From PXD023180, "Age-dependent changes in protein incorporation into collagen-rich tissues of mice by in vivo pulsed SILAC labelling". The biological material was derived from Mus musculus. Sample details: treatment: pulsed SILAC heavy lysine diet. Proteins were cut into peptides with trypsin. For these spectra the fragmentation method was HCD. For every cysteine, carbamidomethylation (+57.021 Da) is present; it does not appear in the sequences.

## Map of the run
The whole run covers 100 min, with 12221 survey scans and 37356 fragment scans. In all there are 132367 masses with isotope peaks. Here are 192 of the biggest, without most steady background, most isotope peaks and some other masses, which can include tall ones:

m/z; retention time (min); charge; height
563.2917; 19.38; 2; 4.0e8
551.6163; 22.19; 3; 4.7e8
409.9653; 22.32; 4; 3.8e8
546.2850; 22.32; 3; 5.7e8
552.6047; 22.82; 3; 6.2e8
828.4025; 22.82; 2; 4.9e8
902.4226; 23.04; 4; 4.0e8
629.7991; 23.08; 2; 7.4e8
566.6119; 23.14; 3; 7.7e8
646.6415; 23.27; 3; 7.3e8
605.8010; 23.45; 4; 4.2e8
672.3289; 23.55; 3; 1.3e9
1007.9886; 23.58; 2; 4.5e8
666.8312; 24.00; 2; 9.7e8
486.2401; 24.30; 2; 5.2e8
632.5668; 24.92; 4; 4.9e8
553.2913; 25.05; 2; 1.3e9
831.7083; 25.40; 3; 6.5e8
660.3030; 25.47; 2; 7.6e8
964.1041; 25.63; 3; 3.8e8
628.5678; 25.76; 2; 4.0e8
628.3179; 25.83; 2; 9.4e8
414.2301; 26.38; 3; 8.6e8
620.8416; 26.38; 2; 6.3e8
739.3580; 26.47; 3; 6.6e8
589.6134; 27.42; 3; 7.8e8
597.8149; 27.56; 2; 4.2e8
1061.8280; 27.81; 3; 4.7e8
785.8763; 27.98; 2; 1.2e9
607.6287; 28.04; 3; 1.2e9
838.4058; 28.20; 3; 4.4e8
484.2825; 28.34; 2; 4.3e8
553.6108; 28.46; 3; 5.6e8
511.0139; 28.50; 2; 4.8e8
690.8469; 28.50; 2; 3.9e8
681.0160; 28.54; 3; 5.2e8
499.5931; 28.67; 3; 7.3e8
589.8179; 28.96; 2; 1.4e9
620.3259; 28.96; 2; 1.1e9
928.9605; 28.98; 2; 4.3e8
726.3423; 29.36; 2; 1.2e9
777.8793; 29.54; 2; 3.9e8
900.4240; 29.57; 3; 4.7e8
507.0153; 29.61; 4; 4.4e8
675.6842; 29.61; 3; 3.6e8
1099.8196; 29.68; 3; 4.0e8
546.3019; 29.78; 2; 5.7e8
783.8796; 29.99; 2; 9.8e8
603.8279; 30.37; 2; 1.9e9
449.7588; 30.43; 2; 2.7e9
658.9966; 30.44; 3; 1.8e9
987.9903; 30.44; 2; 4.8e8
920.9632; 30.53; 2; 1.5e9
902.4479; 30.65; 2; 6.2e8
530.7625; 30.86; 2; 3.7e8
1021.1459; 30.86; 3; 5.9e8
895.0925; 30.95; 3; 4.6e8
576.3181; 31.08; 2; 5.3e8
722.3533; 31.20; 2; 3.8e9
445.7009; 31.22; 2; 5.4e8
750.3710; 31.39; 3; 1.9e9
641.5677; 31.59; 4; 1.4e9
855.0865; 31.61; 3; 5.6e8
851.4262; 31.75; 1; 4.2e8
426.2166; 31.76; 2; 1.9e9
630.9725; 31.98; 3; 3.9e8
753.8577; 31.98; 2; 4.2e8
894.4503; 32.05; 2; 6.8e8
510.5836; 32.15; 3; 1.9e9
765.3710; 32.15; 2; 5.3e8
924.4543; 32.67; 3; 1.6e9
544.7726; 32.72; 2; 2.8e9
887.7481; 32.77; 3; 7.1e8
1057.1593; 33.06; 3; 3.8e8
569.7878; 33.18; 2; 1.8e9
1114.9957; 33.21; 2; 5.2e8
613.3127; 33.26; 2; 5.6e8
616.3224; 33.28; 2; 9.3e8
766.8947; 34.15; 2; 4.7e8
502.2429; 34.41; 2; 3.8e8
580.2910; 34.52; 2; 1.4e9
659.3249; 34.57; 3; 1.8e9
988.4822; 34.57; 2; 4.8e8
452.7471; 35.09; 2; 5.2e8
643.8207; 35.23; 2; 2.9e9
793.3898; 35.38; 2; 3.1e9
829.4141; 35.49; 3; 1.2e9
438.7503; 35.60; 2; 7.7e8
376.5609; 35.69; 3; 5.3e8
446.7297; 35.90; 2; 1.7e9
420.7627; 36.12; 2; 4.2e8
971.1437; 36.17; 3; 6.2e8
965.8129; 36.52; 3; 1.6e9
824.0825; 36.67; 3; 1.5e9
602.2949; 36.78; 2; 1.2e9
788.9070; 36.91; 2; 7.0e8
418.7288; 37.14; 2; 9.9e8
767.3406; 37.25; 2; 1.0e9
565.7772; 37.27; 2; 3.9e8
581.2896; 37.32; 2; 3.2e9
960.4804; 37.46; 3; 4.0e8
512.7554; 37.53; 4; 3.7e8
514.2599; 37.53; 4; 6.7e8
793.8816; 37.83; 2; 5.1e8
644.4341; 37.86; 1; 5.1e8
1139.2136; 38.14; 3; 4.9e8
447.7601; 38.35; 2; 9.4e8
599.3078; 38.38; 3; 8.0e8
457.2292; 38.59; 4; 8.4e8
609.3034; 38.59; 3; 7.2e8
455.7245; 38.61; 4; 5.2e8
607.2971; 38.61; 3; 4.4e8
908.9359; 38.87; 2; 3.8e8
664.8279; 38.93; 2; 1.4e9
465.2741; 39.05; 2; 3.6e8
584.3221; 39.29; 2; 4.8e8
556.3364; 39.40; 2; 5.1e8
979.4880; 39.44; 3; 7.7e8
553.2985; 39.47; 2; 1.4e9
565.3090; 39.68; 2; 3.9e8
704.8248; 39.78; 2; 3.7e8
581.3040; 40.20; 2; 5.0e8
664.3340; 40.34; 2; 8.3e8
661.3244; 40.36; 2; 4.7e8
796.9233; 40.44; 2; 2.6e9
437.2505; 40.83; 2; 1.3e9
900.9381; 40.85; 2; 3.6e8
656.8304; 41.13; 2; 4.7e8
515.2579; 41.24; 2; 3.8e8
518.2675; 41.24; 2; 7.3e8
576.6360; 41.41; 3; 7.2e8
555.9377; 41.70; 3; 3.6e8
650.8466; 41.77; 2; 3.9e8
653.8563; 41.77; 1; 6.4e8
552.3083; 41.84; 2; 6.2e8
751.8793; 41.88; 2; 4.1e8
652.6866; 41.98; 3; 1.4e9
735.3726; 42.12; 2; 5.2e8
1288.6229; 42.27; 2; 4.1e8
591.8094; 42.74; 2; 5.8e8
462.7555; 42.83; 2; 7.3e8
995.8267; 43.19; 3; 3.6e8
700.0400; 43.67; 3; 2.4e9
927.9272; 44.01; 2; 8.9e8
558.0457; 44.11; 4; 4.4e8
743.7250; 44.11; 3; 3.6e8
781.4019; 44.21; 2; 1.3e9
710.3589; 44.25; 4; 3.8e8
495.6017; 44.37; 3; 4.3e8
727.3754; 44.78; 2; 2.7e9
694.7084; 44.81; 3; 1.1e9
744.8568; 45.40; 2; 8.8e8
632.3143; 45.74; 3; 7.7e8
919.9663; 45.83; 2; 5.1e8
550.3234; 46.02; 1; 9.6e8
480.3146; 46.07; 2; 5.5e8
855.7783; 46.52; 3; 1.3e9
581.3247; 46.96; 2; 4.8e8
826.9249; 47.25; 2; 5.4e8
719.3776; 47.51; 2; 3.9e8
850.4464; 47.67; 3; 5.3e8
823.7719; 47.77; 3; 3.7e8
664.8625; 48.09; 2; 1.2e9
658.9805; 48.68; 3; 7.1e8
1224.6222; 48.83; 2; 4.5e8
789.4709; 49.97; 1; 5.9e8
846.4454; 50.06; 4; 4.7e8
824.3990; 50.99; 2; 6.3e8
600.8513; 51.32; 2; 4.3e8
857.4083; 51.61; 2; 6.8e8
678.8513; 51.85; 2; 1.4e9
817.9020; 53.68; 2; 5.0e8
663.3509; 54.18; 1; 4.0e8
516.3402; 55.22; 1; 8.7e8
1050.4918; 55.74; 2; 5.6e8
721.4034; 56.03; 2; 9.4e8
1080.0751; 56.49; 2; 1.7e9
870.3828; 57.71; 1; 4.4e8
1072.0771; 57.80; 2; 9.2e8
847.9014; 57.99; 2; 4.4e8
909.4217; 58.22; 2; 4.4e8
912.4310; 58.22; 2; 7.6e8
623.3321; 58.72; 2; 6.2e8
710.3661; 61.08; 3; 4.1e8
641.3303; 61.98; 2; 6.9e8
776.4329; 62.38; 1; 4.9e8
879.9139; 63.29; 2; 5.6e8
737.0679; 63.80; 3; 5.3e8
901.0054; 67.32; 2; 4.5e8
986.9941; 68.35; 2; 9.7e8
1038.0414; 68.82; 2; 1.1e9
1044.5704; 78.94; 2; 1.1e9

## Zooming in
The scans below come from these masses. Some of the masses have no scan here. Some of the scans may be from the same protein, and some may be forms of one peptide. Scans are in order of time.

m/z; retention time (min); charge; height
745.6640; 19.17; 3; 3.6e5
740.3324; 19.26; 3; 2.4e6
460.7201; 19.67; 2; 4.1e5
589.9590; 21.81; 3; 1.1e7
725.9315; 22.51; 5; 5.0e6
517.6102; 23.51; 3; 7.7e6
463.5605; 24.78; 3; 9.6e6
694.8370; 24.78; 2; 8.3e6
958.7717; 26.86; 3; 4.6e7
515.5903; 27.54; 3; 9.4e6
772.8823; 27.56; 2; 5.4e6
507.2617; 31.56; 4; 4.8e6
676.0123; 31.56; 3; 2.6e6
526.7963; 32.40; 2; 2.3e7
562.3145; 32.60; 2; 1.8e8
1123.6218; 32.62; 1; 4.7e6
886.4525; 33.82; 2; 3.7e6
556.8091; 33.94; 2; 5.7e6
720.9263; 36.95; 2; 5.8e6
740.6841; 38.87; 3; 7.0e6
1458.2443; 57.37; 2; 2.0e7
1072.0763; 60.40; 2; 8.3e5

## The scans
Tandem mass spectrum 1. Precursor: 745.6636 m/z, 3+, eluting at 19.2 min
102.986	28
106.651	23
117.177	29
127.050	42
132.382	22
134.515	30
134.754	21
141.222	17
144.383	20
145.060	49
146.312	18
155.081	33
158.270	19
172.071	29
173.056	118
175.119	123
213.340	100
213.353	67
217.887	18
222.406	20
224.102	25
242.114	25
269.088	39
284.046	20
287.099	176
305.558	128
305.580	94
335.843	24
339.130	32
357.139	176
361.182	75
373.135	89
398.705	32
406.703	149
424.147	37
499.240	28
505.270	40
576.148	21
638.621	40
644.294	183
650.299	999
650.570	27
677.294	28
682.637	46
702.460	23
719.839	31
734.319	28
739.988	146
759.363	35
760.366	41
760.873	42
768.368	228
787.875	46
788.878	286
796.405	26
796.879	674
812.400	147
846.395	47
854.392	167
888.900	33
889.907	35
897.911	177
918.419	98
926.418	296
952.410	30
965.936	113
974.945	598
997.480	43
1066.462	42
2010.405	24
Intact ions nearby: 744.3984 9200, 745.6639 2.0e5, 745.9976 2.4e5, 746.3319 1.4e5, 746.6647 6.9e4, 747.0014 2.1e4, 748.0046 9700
Annotation: none made
Candidates: no reliable match

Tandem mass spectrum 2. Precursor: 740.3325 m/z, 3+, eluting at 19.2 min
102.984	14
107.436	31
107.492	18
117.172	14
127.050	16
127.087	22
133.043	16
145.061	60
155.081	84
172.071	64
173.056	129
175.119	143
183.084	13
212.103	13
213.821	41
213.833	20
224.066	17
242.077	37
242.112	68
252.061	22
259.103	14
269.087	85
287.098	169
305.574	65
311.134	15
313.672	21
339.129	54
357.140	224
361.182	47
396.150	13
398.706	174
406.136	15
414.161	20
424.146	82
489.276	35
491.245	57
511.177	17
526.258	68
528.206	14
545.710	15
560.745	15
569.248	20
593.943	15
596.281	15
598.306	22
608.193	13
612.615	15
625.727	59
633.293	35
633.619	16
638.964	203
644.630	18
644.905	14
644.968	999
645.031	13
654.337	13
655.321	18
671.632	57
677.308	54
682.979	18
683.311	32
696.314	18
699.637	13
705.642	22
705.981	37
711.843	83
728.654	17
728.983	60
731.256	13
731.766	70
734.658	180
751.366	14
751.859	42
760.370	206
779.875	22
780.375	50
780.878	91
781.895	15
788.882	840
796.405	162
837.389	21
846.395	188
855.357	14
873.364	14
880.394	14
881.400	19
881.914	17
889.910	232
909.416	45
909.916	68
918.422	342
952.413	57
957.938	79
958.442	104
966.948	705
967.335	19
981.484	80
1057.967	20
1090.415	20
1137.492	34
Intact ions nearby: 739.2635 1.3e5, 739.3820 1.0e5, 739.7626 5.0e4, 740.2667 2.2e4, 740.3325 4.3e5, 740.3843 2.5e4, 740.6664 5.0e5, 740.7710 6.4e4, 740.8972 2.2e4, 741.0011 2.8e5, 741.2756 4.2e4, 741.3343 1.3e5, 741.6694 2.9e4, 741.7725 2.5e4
Annotation:
175.119,y_1+
361.182,y_3+
489.276,y_4+
313.672,y_5++
796.405,y_7+
398.706,y_7++
981.484,y_9+
491.245,y_9++
655.321,y_12++
711.843,y_13++
760.370,y_14++
788.882,y_15++
846.395,y_16++
889.910,y_17++
918.422,y_18++
966.948,y_19++
644.968,y_19+++
682.979,y_20+++
173.056,b_2+
287.098,b_3+
528.206,b_6+
751.366,y_14-H2O++
751.859,y_14-NH3++
779.875,y_15-H2O++
780.375,y_15-NH3++
837.389,y_16-H2O++
881.400,y_17-NH3++
909.416,y_18-H2O++
909.916,y_18-NH3++
957.938,y_19-H2O++
958.442,y_19-NH3++
269.087,b_3-H2O+
424.146,b_5-NH3+
511.177,b_6-NH3+
145.061,a_2+
259.103,a_3+
734.658,prec-NH3+++
127.087,int PG-CO
155.081,int PG
172.071,int GN
212.103,int NP
242.112,int QP[+15.9949]
357.140,int PGSD
414.161,int DGQP[+15.9949]
596.281,int PP[+15.9949]GRDG
683.311,y_20+++ isotope
780.878,y_15-NH3++ isotope
Candidates: {"DGNPGSDGPP[+15.9949]GRDGQP[+15.9949]GHKGER": 0.75}

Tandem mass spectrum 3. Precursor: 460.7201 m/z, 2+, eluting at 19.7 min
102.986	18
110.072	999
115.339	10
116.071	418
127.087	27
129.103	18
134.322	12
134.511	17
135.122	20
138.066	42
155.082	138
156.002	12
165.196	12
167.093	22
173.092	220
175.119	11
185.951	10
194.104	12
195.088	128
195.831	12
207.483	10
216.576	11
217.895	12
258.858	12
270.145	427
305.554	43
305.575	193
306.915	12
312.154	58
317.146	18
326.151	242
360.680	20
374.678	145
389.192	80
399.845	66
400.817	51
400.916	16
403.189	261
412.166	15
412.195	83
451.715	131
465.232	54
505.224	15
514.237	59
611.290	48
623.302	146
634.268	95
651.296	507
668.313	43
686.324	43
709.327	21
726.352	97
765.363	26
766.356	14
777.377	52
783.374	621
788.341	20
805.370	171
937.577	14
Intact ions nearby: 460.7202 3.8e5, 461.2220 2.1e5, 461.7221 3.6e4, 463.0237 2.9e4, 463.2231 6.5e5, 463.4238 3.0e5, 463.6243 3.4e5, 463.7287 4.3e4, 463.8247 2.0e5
Annotation:
116.071,y_1+
173.092,y_2+
270.145,y_3+
726.352,y_7+
783.374,y_8+
195.088,b_2+
465.232,b_4+
651.296,b_6+
326.151,b_6++
374.678,b_7++
805.370,b_8+
403.189,b_8++
155.082,y_2-H2O+
709.327,y_7-NH3+
765.363,y_8-H2O+
505.224,b_5-NH3+
634.268,b_6-NH3+
317.146,b_6-H2O++
788.341,b_8-NH3+
167.093,a_2+
623.302,a_6+
777.377,a_8+
451.715,prec-H2O++
110.072,Imm-H
Candidates: {"HGNRGEPGP": 0.99}

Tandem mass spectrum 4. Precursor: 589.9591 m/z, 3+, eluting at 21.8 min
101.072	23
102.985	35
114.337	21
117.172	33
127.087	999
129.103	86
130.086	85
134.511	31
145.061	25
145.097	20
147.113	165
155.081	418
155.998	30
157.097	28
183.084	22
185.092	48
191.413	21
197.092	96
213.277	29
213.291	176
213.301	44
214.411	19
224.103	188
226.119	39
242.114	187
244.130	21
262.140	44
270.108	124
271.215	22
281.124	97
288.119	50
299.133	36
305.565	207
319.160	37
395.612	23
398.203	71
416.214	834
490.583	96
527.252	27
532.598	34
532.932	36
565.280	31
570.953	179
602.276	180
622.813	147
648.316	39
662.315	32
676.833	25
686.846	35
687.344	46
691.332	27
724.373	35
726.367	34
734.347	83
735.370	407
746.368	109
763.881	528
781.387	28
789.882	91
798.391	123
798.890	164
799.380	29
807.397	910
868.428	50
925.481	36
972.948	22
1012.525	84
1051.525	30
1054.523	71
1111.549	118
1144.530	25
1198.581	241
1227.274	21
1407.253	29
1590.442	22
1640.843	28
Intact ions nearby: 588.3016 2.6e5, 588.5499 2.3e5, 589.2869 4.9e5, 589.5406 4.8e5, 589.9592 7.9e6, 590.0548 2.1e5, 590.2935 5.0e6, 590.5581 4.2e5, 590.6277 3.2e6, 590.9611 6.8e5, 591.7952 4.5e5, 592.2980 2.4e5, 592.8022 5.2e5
Annotation: none made
Candidates: unassigned

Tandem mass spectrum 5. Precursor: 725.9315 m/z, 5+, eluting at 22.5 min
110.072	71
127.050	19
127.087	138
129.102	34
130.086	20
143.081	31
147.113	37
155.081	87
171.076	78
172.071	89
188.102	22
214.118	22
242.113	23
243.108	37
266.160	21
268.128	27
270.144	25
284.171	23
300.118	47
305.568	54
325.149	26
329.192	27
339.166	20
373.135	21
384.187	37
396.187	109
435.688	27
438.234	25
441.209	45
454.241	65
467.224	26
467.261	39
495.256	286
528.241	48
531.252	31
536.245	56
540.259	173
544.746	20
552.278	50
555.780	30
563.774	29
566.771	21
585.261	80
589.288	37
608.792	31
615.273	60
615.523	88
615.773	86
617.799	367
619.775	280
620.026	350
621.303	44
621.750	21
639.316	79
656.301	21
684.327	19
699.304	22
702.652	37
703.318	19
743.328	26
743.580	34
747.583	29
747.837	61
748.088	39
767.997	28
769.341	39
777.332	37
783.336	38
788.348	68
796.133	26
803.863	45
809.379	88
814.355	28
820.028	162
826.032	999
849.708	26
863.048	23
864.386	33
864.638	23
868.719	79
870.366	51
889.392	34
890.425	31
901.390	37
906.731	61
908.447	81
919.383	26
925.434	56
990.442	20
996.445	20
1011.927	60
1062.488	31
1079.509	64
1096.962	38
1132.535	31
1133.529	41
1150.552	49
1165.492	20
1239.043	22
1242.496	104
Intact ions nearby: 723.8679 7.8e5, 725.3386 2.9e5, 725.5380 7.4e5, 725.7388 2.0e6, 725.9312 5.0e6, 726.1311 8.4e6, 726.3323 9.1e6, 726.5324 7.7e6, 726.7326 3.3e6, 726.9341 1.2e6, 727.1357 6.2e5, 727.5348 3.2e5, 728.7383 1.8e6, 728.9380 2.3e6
Annotation:
147.113,y_1+
284.171,y_2+
454.241,y_4+
589.288,y_11++
617.799,y_12++
803.863,y_16++
536.245,y_16+++
889.392,y_18++
702.652,y_21+++
769.341,y_23+++
788.348,y_24+++
826.032,y_25+++
849.708,y_26+++
868.719,y_27+++
906.731,y_28+++
155.081,b_2+
268.128,b_3+
325.149,b_4+
396.187,b_5+
495.256,b_6+
552.278,b_7+
809.379,b_10+
908.447,b_11+
1079.509,b_13+
1150.552,b_14+
996.445,b_33+++
129.102,y_1-H2O+
130.086,y_1-NH3+
266.160,y_2-H2O+
608.792,y_12-H2O++
621.303,b_8-H2O+
1062.488,b_13-NH3+
1132.535,b_14-H2O+
1133.529,b_14-NH3+
127.087,a_2+
467.261,a_6+
143.081,int P[+15.9949]G-CO
171.076,int P[+15.9949]G
172.071,int NG
214.118,int VN
242.113,int QP[+15.9949]
243.108,int NGA
270.144,int P[+15.9949]GV
300.118,int P[+15.9949]GE
339.166,int PP[+15.9949]GA
373.135,int P[+15.9949]GSD
384.187,int P[+15.9949]GVN
438.234,int PP[+15.9949]GAV
441.209,int P[+15.9949]GVNG
110.072,Imm-H
Candidates: {"GPP[+15.9949]GAVGSP[+15.9949]GVNGAP[+15.9949]GEAGRDGNP[+15.9949]GSDGPP[+15.9949]GRDGQP[+15.9949]GHK": 0.65}

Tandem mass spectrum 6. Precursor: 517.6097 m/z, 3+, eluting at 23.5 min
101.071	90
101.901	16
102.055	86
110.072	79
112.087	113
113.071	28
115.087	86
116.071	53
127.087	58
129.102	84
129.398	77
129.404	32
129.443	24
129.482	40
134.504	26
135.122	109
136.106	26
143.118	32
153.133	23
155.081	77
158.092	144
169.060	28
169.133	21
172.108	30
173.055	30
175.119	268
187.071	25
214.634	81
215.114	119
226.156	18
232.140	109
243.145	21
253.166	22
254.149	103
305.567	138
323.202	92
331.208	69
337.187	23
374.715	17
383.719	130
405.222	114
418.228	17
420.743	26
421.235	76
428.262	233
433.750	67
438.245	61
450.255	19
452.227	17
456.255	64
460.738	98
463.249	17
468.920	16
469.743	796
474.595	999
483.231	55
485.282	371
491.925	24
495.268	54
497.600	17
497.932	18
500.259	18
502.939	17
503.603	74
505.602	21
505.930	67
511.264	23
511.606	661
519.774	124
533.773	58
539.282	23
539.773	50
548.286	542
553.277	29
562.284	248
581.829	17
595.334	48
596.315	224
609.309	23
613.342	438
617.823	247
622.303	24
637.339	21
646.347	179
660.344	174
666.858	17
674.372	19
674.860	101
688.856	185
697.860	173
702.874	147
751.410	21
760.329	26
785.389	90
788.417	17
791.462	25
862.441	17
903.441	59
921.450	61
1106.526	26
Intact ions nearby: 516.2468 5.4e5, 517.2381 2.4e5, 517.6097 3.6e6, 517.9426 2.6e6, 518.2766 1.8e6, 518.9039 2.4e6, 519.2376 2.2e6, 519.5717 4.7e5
Annotation:
175.119,y_1+
232.140,y_2+
331.208,y_3+
428.262,y_4+
214.634,y_4++
485.282,y_5+
243.145,y_5++
613.342,y_6+
785.389,y_8+
519.774,y_10++
548.286,y_11++
474.595,y_14+++
187.071,b_2+
456.255,b_4+
383.719,b_7++
469.743,b_9++
533.773,b_10++
562.284,b_11++
660.344,b_13++
688.856,b_14++
158.092,y_1-NH3+
215.114,y_2-NH3+
596.315,y_6-NH3+
511.264,y_10-NH3++
539.282,y_11-H2O++
539.773,y_11-NH3++
617.823,y_12-NH3++
674.372,y_13-NH3++
702.874,y_14-NH3++
169.060,b_2-H2O+
438.245,b_4-H2O+
495.268,b_5-H2O+
374.715,b_7-H2O++
921.450,b_9-NH3+
460.738,b_9-H2O++
1106.526,b_11-NH3+
553.277,b_11-H2O++
102.055,a_1+
511.606,prec-H2O+++
127.087,int GP-CO
155.081,int GP
173.055,int GD
254.149,int GPV
101.071,Imm-Q
112.087,Imm-R-NH3
Candidates: {"EGIRGPRGDQGPVGR": 0.99}

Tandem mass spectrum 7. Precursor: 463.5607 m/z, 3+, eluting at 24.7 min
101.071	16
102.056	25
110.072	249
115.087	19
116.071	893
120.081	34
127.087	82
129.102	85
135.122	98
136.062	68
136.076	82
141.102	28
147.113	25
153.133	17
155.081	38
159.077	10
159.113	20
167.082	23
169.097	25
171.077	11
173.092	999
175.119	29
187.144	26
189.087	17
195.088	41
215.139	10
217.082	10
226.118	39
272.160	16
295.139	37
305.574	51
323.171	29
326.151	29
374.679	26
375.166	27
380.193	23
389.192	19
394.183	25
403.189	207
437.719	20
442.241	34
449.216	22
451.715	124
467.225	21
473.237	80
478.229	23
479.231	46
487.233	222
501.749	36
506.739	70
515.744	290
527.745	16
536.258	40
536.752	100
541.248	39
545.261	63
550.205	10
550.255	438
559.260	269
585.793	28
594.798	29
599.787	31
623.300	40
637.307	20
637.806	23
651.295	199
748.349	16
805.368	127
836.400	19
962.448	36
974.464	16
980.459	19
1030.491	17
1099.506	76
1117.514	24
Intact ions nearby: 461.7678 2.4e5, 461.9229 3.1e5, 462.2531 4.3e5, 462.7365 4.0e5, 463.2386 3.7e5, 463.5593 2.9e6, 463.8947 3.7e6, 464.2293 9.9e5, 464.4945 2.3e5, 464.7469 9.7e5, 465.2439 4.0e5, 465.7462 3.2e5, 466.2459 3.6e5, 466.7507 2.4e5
Relative to scan 3, this peptide measures about 468.23 Da heavier. The peaks in common include that scan's b_2+, b_6+, b_6++, b_7++, b_8+, b_8++, y_1+ and y_2+.
Annotation:
116.071,y_1+
173.092,y_2+
272.160,y_3+
195.088,b_2+
651.295,b_6+
326.151,b_6++
748.349,b_7+
374.679,b_7++
805.368,b_8+
403.189,b_8++
451.715,b_9++
487.233,b_10++
1030.491,b_11+
515.744,b_11++
1117.514,b_12+
559.260,b_12++
637.307,b_14++
155.081,y_2-H2O+
394.183,b_8-H2O++
478.229,b_10-H2O++
506.739,b_11-H2O++
1099.506,b_12-H2O+
550.255,b_12-H2O++
599.787,b_13-H2O++
623.300,a_6+
141.102,int PA-CO
169.097,int PA
226.118,int GPA
323.171,int PGPA
380.193,int PGPAG
467.225,int PGPAGS
102.056,Imm-E
110.072,Imm-H
637.806,b_14++ isotope
Candidates: {"HGNRGEPGPAGSVGP": 0.99}

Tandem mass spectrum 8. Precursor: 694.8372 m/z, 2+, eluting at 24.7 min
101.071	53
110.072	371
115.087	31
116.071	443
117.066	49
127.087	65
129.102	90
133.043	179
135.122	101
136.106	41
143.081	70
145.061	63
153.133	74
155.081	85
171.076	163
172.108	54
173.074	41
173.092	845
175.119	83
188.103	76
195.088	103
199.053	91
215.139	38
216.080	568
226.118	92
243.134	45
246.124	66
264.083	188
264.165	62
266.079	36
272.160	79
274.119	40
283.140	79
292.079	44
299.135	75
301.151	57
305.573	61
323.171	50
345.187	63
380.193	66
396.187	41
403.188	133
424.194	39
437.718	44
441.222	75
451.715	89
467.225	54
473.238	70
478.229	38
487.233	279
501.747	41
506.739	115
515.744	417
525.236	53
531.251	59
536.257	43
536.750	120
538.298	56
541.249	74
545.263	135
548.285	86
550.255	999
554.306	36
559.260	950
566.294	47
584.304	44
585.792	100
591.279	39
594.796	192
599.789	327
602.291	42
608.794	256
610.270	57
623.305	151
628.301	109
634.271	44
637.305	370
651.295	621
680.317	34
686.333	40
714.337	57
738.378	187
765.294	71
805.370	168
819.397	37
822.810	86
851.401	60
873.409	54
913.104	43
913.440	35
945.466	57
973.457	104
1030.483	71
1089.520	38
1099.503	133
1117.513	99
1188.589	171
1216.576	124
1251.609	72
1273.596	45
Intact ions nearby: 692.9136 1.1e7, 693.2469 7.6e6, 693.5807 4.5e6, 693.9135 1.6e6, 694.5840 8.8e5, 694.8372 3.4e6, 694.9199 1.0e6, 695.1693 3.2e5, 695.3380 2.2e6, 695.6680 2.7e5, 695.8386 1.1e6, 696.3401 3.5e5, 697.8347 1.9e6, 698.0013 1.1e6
The same neutral mass as scan 7, at another charge and at about the same time. The peaks in common include that scan's b_11+, b_11++, b_12+, b_12++, b_14++, y_1+, y_2+ and y_3+.
Annotation:
116.071,y_1+
173.092,y_2+
272.160,y_3+
584.304,y_7+
738.378,y_9+
1251.609,y_14+
195.088,b_2+
651.295,b_6+
805.370,b_8+
403.188,b_8++
451.715,b_9++
973.457,b_10+
487.233,b_10++
1030.483,b_11+
515.744,b_11++
1117.513,b_12+
559.260,b_12++
1216.576,b_13+
608.794,b_13++
1273.596,b_14+
637.305,b_14++
155.081,y_2-H2O+
566.294,y_7-H2O+
634.271,b_6-NH3+
478.229,b_10-H2O++
506.739,b_11-H2O++
1099.503,b_12-H2O+
550.255,b_12-H2O++
599.789,b_13-H2O++
628.301,b_14-H2O++
623.305,a_6+
945.466,a_10+
1089.520,a_12+
1188.589,a_13+
117.066,int GS-CO
145.061,int GS
226.118,int GPA
283.140,int GPAG
301.151,int GSVG
323.171,int PGPA
380.193,int PGPAG
467.225,int PGPAGS
110.072,Imm-H
Candidates: {"HGNRGEPGPAGSVGP": 0.99}

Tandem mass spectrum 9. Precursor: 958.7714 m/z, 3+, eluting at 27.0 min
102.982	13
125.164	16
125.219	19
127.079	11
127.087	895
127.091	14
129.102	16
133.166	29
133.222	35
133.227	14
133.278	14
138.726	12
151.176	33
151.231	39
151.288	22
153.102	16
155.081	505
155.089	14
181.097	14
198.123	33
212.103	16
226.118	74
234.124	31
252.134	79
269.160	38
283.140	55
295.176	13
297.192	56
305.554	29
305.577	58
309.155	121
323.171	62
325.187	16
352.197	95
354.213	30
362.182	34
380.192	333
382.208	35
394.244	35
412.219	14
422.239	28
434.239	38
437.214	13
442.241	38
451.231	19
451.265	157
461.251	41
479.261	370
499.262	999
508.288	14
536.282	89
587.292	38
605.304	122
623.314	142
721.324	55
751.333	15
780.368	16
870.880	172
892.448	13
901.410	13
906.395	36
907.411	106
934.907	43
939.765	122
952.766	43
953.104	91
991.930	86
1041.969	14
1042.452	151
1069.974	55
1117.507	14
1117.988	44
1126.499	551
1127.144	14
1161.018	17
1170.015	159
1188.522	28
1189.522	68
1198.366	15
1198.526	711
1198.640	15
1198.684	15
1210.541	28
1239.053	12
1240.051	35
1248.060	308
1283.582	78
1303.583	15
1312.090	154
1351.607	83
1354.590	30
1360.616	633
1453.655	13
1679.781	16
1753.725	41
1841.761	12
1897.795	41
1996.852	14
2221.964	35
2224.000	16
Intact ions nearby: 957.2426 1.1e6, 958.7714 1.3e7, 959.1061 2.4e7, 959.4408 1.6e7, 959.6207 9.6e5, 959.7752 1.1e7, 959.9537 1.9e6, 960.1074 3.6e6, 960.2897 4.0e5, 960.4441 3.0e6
Annotation:
442.241,y_4+
499.262,y_5+
1042.452,y_11+
721.324,y_15++
870.880,y_18++
906.395,y_19++
934.907,y_20++
991.930,y_21++
1069.974,y_23++
1126.499,y_24++
1170.015,y_25++
1198.526,y_26++
1248.060,y_27++
1283.582,y_28++
1312.090,y_29++
1360.616,y_30++
907.411,y_30+++
939.765,y_31+++
155.081,b_2+
252.134,b_3+
309.155,b_4+
380.192,b_5+
479.261,b_6+
536.282,b_7+
623.314,b_8+
892.448,b_11+
1188.522,b_27++
1117.988,y_24-NH3++
1161.018,y_25-H2O++
1189.522,y_26-H2O++
1239.053,y_27-H2O++
1303.583,y_29-NH3++
1351.607,y_30-H2O++
234.124,b_3-H2O+
362.182,b_5-H2O+
461.251,b_6-H2O+
605.304,b_8-H2O+
127.087,a_2+
352.197,a_5+
451.265,a_6+
508.288,a_7+
952.766,prec-H2O+++
953.104,prec-NH3+++
226.118,int PGA
323.171,int PPGA
325.187,int PGAV
382.208,int PGAVG
422.239,int PPGAV
Candidates: {"GPPGAVGSP[+15.9949]GVNGAP[+15.9949]GEAGRDGNP[+15.9949]GSDGPP[+15.9949]GR": 0.70}

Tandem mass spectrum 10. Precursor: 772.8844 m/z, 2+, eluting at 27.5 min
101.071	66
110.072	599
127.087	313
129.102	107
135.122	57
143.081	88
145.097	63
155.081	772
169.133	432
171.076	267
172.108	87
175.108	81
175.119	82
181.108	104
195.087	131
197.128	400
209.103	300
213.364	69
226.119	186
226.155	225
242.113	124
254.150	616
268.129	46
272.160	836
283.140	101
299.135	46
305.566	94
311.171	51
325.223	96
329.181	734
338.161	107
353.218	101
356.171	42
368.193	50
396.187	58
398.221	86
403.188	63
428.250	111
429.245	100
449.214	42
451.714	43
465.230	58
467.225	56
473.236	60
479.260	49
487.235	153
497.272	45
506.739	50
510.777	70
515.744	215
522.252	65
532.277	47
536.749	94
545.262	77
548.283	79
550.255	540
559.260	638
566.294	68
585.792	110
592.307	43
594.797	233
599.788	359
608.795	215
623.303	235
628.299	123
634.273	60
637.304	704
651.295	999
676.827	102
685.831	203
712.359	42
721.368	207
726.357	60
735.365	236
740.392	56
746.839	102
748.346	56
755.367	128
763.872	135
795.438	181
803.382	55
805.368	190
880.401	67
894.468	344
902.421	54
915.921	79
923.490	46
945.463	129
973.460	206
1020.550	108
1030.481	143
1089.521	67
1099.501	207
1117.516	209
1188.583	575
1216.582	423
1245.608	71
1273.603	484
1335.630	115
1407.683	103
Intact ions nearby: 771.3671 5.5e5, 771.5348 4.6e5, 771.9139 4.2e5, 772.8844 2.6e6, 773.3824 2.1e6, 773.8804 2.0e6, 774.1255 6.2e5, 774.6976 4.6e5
Against scan 7, this peptide measures about 156.09 Da heavier. Recurring here: that scan's b_8++, b_9++, b_10++, b_11+, b_11++, b_12+, b_12++ and b_14++. Moved by the same mass: scan 7's y_1+ to 272.160 (y_3+ here), y_2+ to 329.181 (y_4+ here), y_3+ to 428.250 (y_5+ here).
Annotation:
175.108,y_2+
272.160,y_3+
329.181,y_4+
428.250,y_5+
740.392,y_9+
894.468,y_11+
1407.683,y_16+
195.087,b_2+
465.230,b_4+
522.252,b_5+
651.295,b_6+
748.346,b_7+
805.368,b_8+
403.188,b_8++
902.421,b_9+
451.714,b_9++
973.460,b_10+
487.235,b_10++
1030.481,b_11+
515.744,b_11++
1117.516,b_12+
559.260,b_12++
1216.582,b_13+
608.795,b_13++
1273.603,b_14+
637.304,b_14++
685.831,b_15++
735.365,b_16++
254.150,y_3-H2O+
311.171,y_4-H2O+
497.272,y_6-H2O+
634.273,b_6-NH3+
506.739,b_11-H2O++
1099.501,b_12-H2O+
550.255,b_12-H2O++
599.788,b_13-H2O++
628.299,b_14-H2O++
676.827,b_15-H2O++
726.357,b_16-H2O++
623.303,a_6+
945.463,a_10+
1089.521,a_12+
1188.583,a_13+
1245.608,a_14+
763.872,prec-H2O++
127.087,int PG-CO
155.081,int PG
169.133,int PV-CO
197.128,int PV
226.119,int GPA
283.140,int GPAG
353.218,int VGPV
467.225,int PGPAGS
110.072,Imm-H
Candidates: {"HGNRGEPGPAGSVGPVG": 0.99}

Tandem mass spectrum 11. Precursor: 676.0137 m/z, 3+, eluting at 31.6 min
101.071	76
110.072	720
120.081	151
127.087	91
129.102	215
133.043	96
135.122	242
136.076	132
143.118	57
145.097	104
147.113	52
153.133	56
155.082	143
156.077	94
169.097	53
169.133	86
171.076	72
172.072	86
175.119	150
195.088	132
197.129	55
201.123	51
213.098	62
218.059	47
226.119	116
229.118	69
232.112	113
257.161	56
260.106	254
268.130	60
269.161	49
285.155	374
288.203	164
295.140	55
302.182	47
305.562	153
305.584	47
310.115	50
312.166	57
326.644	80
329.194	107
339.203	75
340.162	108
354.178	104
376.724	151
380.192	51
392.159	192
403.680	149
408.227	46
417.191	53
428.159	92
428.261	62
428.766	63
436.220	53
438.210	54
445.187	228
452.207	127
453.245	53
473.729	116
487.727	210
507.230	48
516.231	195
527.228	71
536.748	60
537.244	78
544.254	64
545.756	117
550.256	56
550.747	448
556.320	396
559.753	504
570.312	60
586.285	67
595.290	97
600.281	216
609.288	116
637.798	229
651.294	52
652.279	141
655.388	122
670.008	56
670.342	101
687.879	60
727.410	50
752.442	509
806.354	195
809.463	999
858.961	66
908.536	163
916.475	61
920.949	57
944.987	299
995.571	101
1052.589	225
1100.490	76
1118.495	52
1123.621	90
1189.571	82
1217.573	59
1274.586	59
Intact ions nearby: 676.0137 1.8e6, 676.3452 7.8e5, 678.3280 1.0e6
Annotation:
175.119,y_1+
329.194,y_3+
428.261,y_4+
556.320,y_6+
655.388,y_7+
752.442,y_8+
376.724,y_8++
809.463,y_9+
908.536,y_10+
995.571,y_11+
1052.589,y_12+
1123.621,y_13+
687.879,y_16++
858.961,y_19++
916.475,y_20++
944.987,y_21++
195.088,b_2+
310.115,b_3+
652.279,b_6+
326.644,b_6++
806.354,b_8+
403.680,b_8++
452.207,b_9++
487.727,b_10++
516.231,b_11++
1118.495,b_12+
559.753,b_12++
1217.573,b_13+
609.288,b_13++
1274.586,b_14+
637.798,b_14++
312.166,y_3-NH3+
507.230,b_11-H2O++
1100.490,b_12-H2O+
550.747,b_12-H2O++
600.281,b_13-H2O++
1189.571,a_13+
670.008,prec-H2O+++
670.342,prec-NH3+++
127.087,int PG-CO
155.082,int PG
169.097,int PA
169.133,int PV-CO
197.129,int PV
226.119,int GPA
285.155,int GAVG
380.192,int PGPAG
110.072,Imm-H
Candidates: {"HGN[+0.9840]RGEPGPAGSVGPVGAVGPR": 0.99}

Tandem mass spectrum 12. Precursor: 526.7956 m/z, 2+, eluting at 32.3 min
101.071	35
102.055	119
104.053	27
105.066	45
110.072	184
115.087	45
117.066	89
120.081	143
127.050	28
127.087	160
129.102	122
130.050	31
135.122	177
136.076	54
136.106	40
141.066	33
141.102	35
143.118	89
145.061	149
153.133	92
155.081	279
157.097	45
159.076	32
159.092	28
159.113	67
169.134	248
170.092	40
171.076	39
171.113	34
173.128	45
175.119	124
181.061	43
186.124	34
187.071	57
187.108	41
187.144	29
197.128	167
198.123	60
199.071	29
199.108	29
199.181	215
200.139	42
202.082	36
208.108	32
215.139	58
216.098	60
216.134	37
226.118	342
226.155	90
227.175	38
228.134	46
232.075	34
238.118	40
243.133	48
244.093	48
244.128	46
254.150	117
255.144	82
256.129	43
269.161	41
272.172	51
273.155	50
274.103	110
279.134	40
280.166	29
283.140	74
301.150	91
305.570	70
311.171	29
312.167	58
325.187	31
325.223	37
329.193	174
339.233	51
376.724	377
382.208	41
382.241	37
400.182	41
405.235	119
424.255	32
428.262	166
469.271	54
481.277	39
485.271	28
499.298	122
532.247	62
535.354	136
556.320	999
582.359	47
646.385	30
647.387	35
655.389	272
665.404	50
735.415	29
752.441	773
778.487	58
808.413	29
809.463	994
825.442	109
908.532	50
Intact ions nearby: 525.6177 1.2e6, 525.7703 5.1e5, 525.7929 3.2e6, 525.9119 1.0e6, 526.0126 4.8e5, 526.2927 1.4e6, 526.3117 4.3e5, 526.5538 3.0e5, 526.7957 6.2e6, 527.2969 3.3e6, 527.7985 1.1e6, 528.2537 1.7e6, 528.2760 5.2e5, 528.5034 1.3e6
Against scan 11, this peptide measures about 973.44 Da lighter. Shared peaks include that scan's y_3+, y_4+, y_6+, y_7+, y_8+, y_8++, y_9+ and y_10+. Moved by the same mass: scan 11's b_13+ to 244.128 (b_3+ here), b_14+ to 301.150 (b_4+ here).
Annotation:
175.119,y_1+
272.172,y_2+
329.193,y_3+
428.262,y_4+
499.298,y_5+
556.320,y_6+
655.389,y_7+
752.441,y_8+
376.724,y_8++
809.463,y_9+
405.235,y_9++
908.532,y_10+
145.061,b_2+
244.128,b_3+
301.150,b_4+
255.144,y_2-NH3+
312.167,y_3-NH3+
735.415,y_8-NH3+
127.050,b_2-H2O+
226.118,b_3-H2O+
283.140,b_4-H2O+
117.066,a_2+
216.134,a_3+
273.155,a_4+
127.087,int GP-CO
129.102,int VG-CO
143.118,int AV-CO
155.081,int GP
157.097,int VG
159.113,int SV-CO
169.134,int PV-CO
171.113,int AV
187.108,int SV
197.128,int PV
228.134,int VGA
254.150,int VGP
311.171,int GPVG
325.187,int PVGA
424.255,int PVGAV
481.277,int PVGAVG
Candidates: {"GSVGPVGAVGPR": 0.99}

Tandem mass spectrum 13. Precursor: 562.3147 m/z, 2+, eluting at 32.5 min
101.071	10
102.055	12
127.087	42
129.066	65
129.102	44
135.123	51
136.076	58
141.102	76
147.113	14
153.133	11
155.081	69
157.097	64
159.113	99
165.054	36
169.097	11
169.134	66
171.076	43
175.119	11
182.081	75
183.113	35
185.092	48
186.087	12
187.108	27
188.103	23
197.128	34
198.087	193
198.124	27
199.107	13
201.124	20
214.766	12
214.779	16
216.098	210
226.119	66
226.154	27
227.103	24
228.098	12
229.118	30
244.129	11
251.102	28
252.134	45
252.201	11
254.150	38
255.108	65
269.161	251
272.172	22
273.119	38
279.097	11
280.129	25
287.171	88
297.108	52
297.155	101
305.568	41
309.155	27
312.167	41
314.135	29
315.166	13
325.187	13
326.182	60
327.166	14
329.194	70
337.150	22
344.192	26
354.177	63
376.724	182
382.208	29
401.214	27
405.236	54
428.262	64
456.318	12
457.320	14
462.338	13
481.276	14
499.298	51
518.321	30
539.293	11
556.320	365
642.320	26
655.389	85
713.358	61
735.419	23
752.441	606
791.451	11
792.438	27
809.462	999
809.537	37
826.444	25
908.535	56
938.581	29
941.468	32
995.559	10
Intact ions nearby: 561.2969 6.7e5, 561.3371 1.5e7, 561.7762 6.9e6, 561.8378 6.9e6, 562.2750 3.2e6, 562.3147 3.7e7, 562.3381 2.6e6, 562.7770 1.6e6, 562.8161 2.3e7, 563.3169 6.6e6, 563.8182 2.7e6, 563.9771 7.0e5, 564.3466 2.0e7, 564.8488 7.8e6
Against scan 12, the neutral mass is about 71.04 Da heavier. Shared peaks include scan 12's y_5+, y_6+, y_7+, y_8+, y_8++, y_9+, y_9++ and y_10+. Shifted by that mass: scan 12's b_2+ to 216.098 (b_3+ here), b_3+ to 315.166 (b_4+ here).
Annotation:
175.119,y_1+
272.172,y_2+
329.194,y_3+
428.262,y_4+
499.298,y_5+
556.320,y_6+
655.389,y_7+
752.441,y_8+
376.724,y_8++
809.462,y_9+
405.236,y_9++
908.535,y_10+
995.559,y_11+
129.066,b_2+
216.098,b_3+
315.166,b_4+
312.167,y_3-NH3+
539.293,y_6-NH3+
735.419,y_8-NH3+
792.438,y_9-NH3+
198.087,b_3-H2O+
297.155,b_4-H2O+
354.177,b_5-H2O+
101.071,a_2+
188.103,a_3+
287.171,a_4+
127.087,int GP-CO
129.102,int VG-CO
155.081,int GP
157.097,int VG
159.113,int SV-CO
169.097,int SV-H2O
169.134,int PV-CO
187.108,int SV
197.128,int PV
226.119,int GSV-H2O
244.129,int GSV
254.150,int VGP
325.187,int PVGA
481.276,int PVGAVG
Candidates: {"AGSVGPVGAVGPR": 0.99}

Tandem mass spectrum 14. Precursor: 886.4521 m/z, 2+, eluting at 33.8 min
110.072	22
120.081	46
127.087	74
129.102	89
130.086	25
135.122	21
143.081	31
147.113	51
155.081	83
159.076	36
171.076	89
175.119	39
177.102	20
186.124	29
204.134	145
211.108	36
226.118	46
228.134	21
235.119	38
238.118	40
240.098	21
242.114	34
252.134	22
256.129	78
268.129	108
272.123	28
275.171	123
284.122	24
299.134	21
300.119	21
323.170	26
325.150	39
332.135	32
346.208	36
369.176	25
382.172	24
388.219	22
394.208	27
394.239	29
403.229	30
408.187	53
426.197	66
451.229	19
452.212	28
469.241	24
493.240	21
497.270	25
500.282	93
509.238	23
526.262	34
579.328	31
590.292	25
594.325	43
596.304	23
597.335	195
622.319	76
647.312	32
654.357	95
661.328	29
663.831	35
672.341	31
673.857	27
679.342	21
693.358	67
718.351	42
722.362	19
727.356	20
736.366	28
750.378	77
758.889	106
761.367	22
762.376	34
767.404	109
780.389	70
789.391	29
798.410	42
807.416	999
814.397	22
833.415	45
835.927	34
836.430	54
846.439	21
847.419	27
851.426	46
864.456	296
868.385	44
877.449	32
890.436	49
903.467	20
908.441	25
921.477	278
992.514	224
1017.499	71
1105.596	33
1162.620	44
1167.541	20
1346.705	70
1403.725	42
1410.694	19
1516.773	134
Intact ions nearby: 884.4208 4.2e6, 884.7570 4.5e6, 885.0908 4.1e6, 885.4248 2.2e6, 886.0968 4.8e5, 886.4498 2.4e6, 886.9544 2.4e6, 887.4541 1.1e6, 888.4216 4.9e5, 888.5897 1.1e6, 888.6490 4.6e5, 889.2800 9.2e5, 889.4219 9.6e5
Annotation:
147.113,y_1+
204.134,y_2+
275.171,y_3+
346.208,y_4+
403.229,y_5+
500.282,y_6+
597.335,y_7+
654.357,y_8+
767.404,y_9+
864.456,y_10+
921.477,y_11+
992.514,y_12+
1105.596,y_13+
1162.620,y_14+
1346.705,y_16+
673.857,y_16++
1403.725,y_17+
1516.773,y_18+
758.889,y_18++
807.416,y_19++
835.927,y_20++
159.076,b_2+
256.129,b_3+
369.176,b_4+
426.197,b_5+
780.389,b_9+
851.426,b_10+
908.441,b_11+
129.102,y_1-H2O+
130.086,y_1-NH3+
186.124,y_2-H2O+
750.378,y_9-NH3+
693.358,y_17-H2O++
798.410,y_19-H2O++
238.118,b_3-H2O+
408.187,b_5-H2O+
762.376,b_9-H2O+
833.415,b_10-H2O+
890.436,b_11-H2O+
228.134,a_3+
877.449,prec-H2O++
127.087,int GP-CO
143.081,int AA
155.081,int GP
171.076,int P[+15.9949]G
211.108,int PP[+15.9949]
226.118,int AGP
242.114,int GPS
252.134,int GPP
268.129,int GPP[+15.9949]
299.134,int GPSG
323.170,int PPGA
325.150,int GPP[+15.9949]G
394.208,int PPGAA
451.229,int PPGAAG
452.212,int PP[+15.9949]GPS
493.240,int P[+15.9949]GPPGA
509.238,int PP[+15.9949]GPSG
836.430,y_20++ isotope
Candidates: {"TGPP[+15.9949]GPSGIAGPP[+15.9949]GPPGAAGK": 0.90}

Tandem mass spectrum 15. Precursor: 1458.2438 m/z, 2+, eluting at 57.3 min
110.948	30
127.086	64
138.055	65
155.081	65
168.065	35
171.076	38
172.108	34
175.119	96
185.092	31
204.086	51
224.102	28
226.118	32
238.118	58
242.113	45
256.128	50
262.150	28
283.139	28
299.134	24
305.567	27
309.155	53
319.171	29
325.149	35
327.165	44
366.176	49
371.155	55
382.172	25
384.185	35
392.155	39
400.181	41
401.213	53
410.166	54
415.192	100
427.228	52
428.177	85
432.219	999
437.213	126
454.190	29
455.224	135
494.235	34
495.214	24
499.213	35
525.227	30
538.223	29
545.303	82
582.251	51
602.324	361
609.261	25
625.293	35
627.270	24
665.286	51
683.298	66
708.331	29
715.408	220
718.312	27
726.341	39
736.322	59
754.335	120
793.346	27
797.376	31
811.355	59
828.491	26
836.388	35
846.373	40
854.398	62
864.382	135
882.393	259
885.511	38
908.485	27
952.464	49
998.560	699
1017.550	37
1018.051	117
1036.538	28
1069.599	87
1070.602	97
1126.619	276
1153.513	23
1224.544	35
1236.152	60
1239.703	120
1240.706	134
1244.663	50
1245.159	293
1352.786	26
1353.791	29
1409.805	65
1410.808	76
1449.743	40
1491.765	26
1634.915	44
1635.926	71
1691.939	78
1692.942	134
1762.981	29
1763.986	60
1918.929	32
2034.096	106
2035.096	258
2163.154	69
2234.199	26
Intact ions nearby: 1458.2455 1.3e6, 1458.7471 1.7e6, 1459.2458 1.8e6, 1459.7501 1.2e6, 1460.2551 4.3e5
Annotation:
175.119,y_1+
262.150,y_2+
319.171,y_3+
432.219,y_4+
545.303,y_5+
602.324,y_6+
715.408,y_7+
828.491,y_8+
885.511,y_9+
998.560,y_10+
1069.599,y_11+
1126.619,y_12+
1239.703,y_13+
1352.786,y_14+
1409.805,y_15+
1634.915,y_17+
1691.939,y_18+
1762.981,y_19+
2034.096,y_22+
1017.550,y_22++
1244.663,y_28++
155.081,b_2+
242.113,b_3+
299.134,b_4+
428.177,b_5+
525.227,b_6+
582.251,b_7+
683.298,b_8+
754.335,b_9+
811.355,b_10+
882.393,b_11+
1153.513,b_14+
1224.544,b_15+
415.192,y_4-NH3+
1236.152,y_28-NH3++
224.102,b_3-H2O+
410.166,b_5-H2O+
665.286,b_8-H2O+
736.322,b_9-H2O+
793.346,b_10-H2O+
864.382,b_11-H2O+
127.086,a_2+
400.181,a_5+
726.341,a_9+
854.398,a_11+
171.076,int P[+15.9949]G
185.092,int PS
226.118,int PQ
238.118,int PGT-H2O
256.128,int PGT
283.139,int GPQ
327.165,int PGTA
371.155,int PSGE
384.185,int PGTAG
455.224,int PGTAGA
1070.602,y_11+ isotope
1240.706,y_13+ isotope
1353.791,y_14+ isotope
1410.808,y_15+ isotope
1635.926,y_17+ isotope
1692.942,y_18+ isotope
1763.986,y_19+ isotope
Candidates: {"GPSGEPGTAGAP[+15.9949]GTAGPQGLLGAP[+15.9949]GILGLP[+15.9949]GSR": 0.70}

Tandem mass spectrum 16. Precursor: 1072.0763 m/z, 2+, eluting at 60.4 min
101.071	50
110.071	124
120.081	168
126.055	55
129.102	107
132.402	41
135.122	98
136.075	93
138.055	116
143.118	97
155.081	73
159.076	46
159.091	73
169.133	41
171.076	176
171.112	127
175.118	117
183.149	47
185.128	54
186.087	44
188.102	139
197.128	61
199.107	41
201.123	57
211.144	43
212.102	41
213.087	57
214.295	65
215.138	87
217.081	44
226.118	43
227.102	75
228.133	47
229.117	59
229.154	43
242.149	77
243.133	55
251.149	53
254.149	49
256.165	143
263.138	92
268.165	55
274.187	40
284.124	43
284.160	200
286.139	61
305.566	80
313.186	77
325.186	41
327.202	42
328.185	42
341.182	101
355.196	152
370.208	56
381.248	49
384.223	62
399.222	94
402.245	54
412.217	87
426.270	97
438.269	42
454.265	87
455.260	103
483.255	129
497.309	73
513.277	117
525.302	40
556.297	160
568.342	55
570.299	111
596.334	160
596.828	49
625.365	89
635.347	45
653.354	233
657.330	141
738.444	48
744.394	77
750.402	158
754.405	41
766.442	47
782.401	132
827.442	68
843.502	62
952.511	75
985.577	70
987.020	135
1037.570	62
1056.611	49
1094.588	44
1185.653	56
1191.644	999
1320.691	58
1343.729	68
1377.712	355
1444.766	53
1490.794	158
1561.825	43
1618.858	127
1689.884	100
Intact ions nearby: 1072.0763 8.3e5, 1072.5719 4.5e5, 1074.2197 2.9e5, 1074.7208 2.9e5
Annotation:
175.118,y_1+
513.277,y_5+
570.299,y_6+
657.330,y_7+
827.442,y_9+
1037.570,y_11+
1094.588,y_12+
1191.644,y_13+
596.334,y_13++
1320.691,y_14+
1377.712,y_15+
1490.794,y_16+
1561.825,y_17+
1618.858,y_18+
1689.884,y_19+
987.020,y_22++
171.112,b_2+
284.160,b_3+
341.182,b_4+
454.265,b_5+
525.302,b_6+
653.354,b_8+
766.442,b_9+
952.511,b_11+
635.347,b_8-H2O+
143.118,a_2+
256.165,a_3+
313.186,a_4+
426.270,a_5+
497.309,a_6+
625.365,a_8+
738.444,a_9+
155.081,int PG
171.076,int P[+15.9949]G
183.149,int PL-CO
185.128,int IA
199.107,int EP-CO
201.123,int IS
211.144,int PL
227.102,int EP
242.149,int GIA
268.165,int GPL
284.124,int GEP
325.186,int GPLG
355.196,int P[+15.9949]GIA
381.248,int PLGI
412.217,int P[+15.9949]GIAG
483.255,int P[+15.9949]GIAGA
Candidates: {"GLP[+15.9949]GIAGALGEPGPLGISGPP[+15.9949]GAR": 0.65}

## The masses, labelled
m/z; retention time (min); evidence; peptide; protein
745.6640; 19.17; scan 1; unlabelled; -
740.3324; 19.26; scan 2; DGNPGSDGPP[+15.9949]GRDGQP[+15.9949]GHKGER (uncertain); Col1a2, if the peptide is right
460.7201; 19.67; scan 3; HGNRGEPGP; Col1a2
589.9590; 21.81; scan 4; unlabelled; -
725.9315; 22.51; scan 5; GPP[+15.9949]GAVGSP[+15.9949]GVNGAP[+15.9949]GEAGRDGNP[+15.9949]GSDGPP[+15.9949]GRDGQP[+15.9949]GHK (uncertain); Col1a2, if the peptide is right
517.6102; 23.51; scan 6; EGIRGPRGDQGPVGR; Col1a2
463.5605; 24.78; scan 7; HGNRGEPGPAGSVGP; Col1a2
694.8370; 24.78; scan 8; HGNRGEPGPAGSVGP; Col1a2
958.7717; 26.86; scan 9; GPPGAVGSP[+15.9949]GVNGAP[+15.9949]GEAGRDGNP[+15.9949]GSDGPP[+15.9949]GR (uncertain); Col1a2, if the peptide is right
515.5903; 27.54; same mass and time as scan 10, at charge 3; HGNRGEPGPAGSVGPVG; Col1a2
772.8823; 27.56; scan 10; HGNRGEPGPAGSVGPVG; Col1a2
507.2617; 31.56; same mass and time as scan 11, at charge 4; HGN[+0.9840]RGEPGPAGSVGPVGAVGPR; Col1a2
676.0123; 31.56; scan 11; HGN[+0.9840]RGEPGPAGSVGPVGAVGPR; Col1a2
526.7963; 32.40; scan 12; GSVGPVGAVGPR; Col1a2
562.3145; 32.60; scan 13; AGSVGPVGAVGPR; Col1a2
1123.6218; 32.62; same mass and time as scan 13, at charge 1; AGSVGPVGAVGPR; Col1a2
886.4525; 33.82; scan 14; TGPP[+15.9949]GPSGIAGPP[+15.9949]GPPGAAGK; Col1a2
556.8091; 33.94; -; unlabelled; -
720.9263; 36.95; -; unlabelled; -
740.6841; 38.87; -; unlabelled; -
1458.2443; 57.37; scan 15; GPSGEPGTAGAP[+15.9949]GTAGPQGLLGAP[+15.9949]GILGLP[+15.9949]GSR (uncertain); Col1a2, if the peptide is right
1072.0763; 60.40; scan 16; GLP[+15.9949]GIAGALGEPGPLGISGPP[+15.9949]GAR (uncertain); Col1a2, if the peptide is right

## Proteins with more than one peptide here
- Scans 3, 6, 7, 8, 10, 11, 12, 13 and 14: 8 peptides of Collagen alpha-2(I) chain (Col1a2, Q01149). These scans cover residues 801-836 and 981-1002 of its 1372 residues. Scans 2, 5, 9, 15 and 16 may belong here too.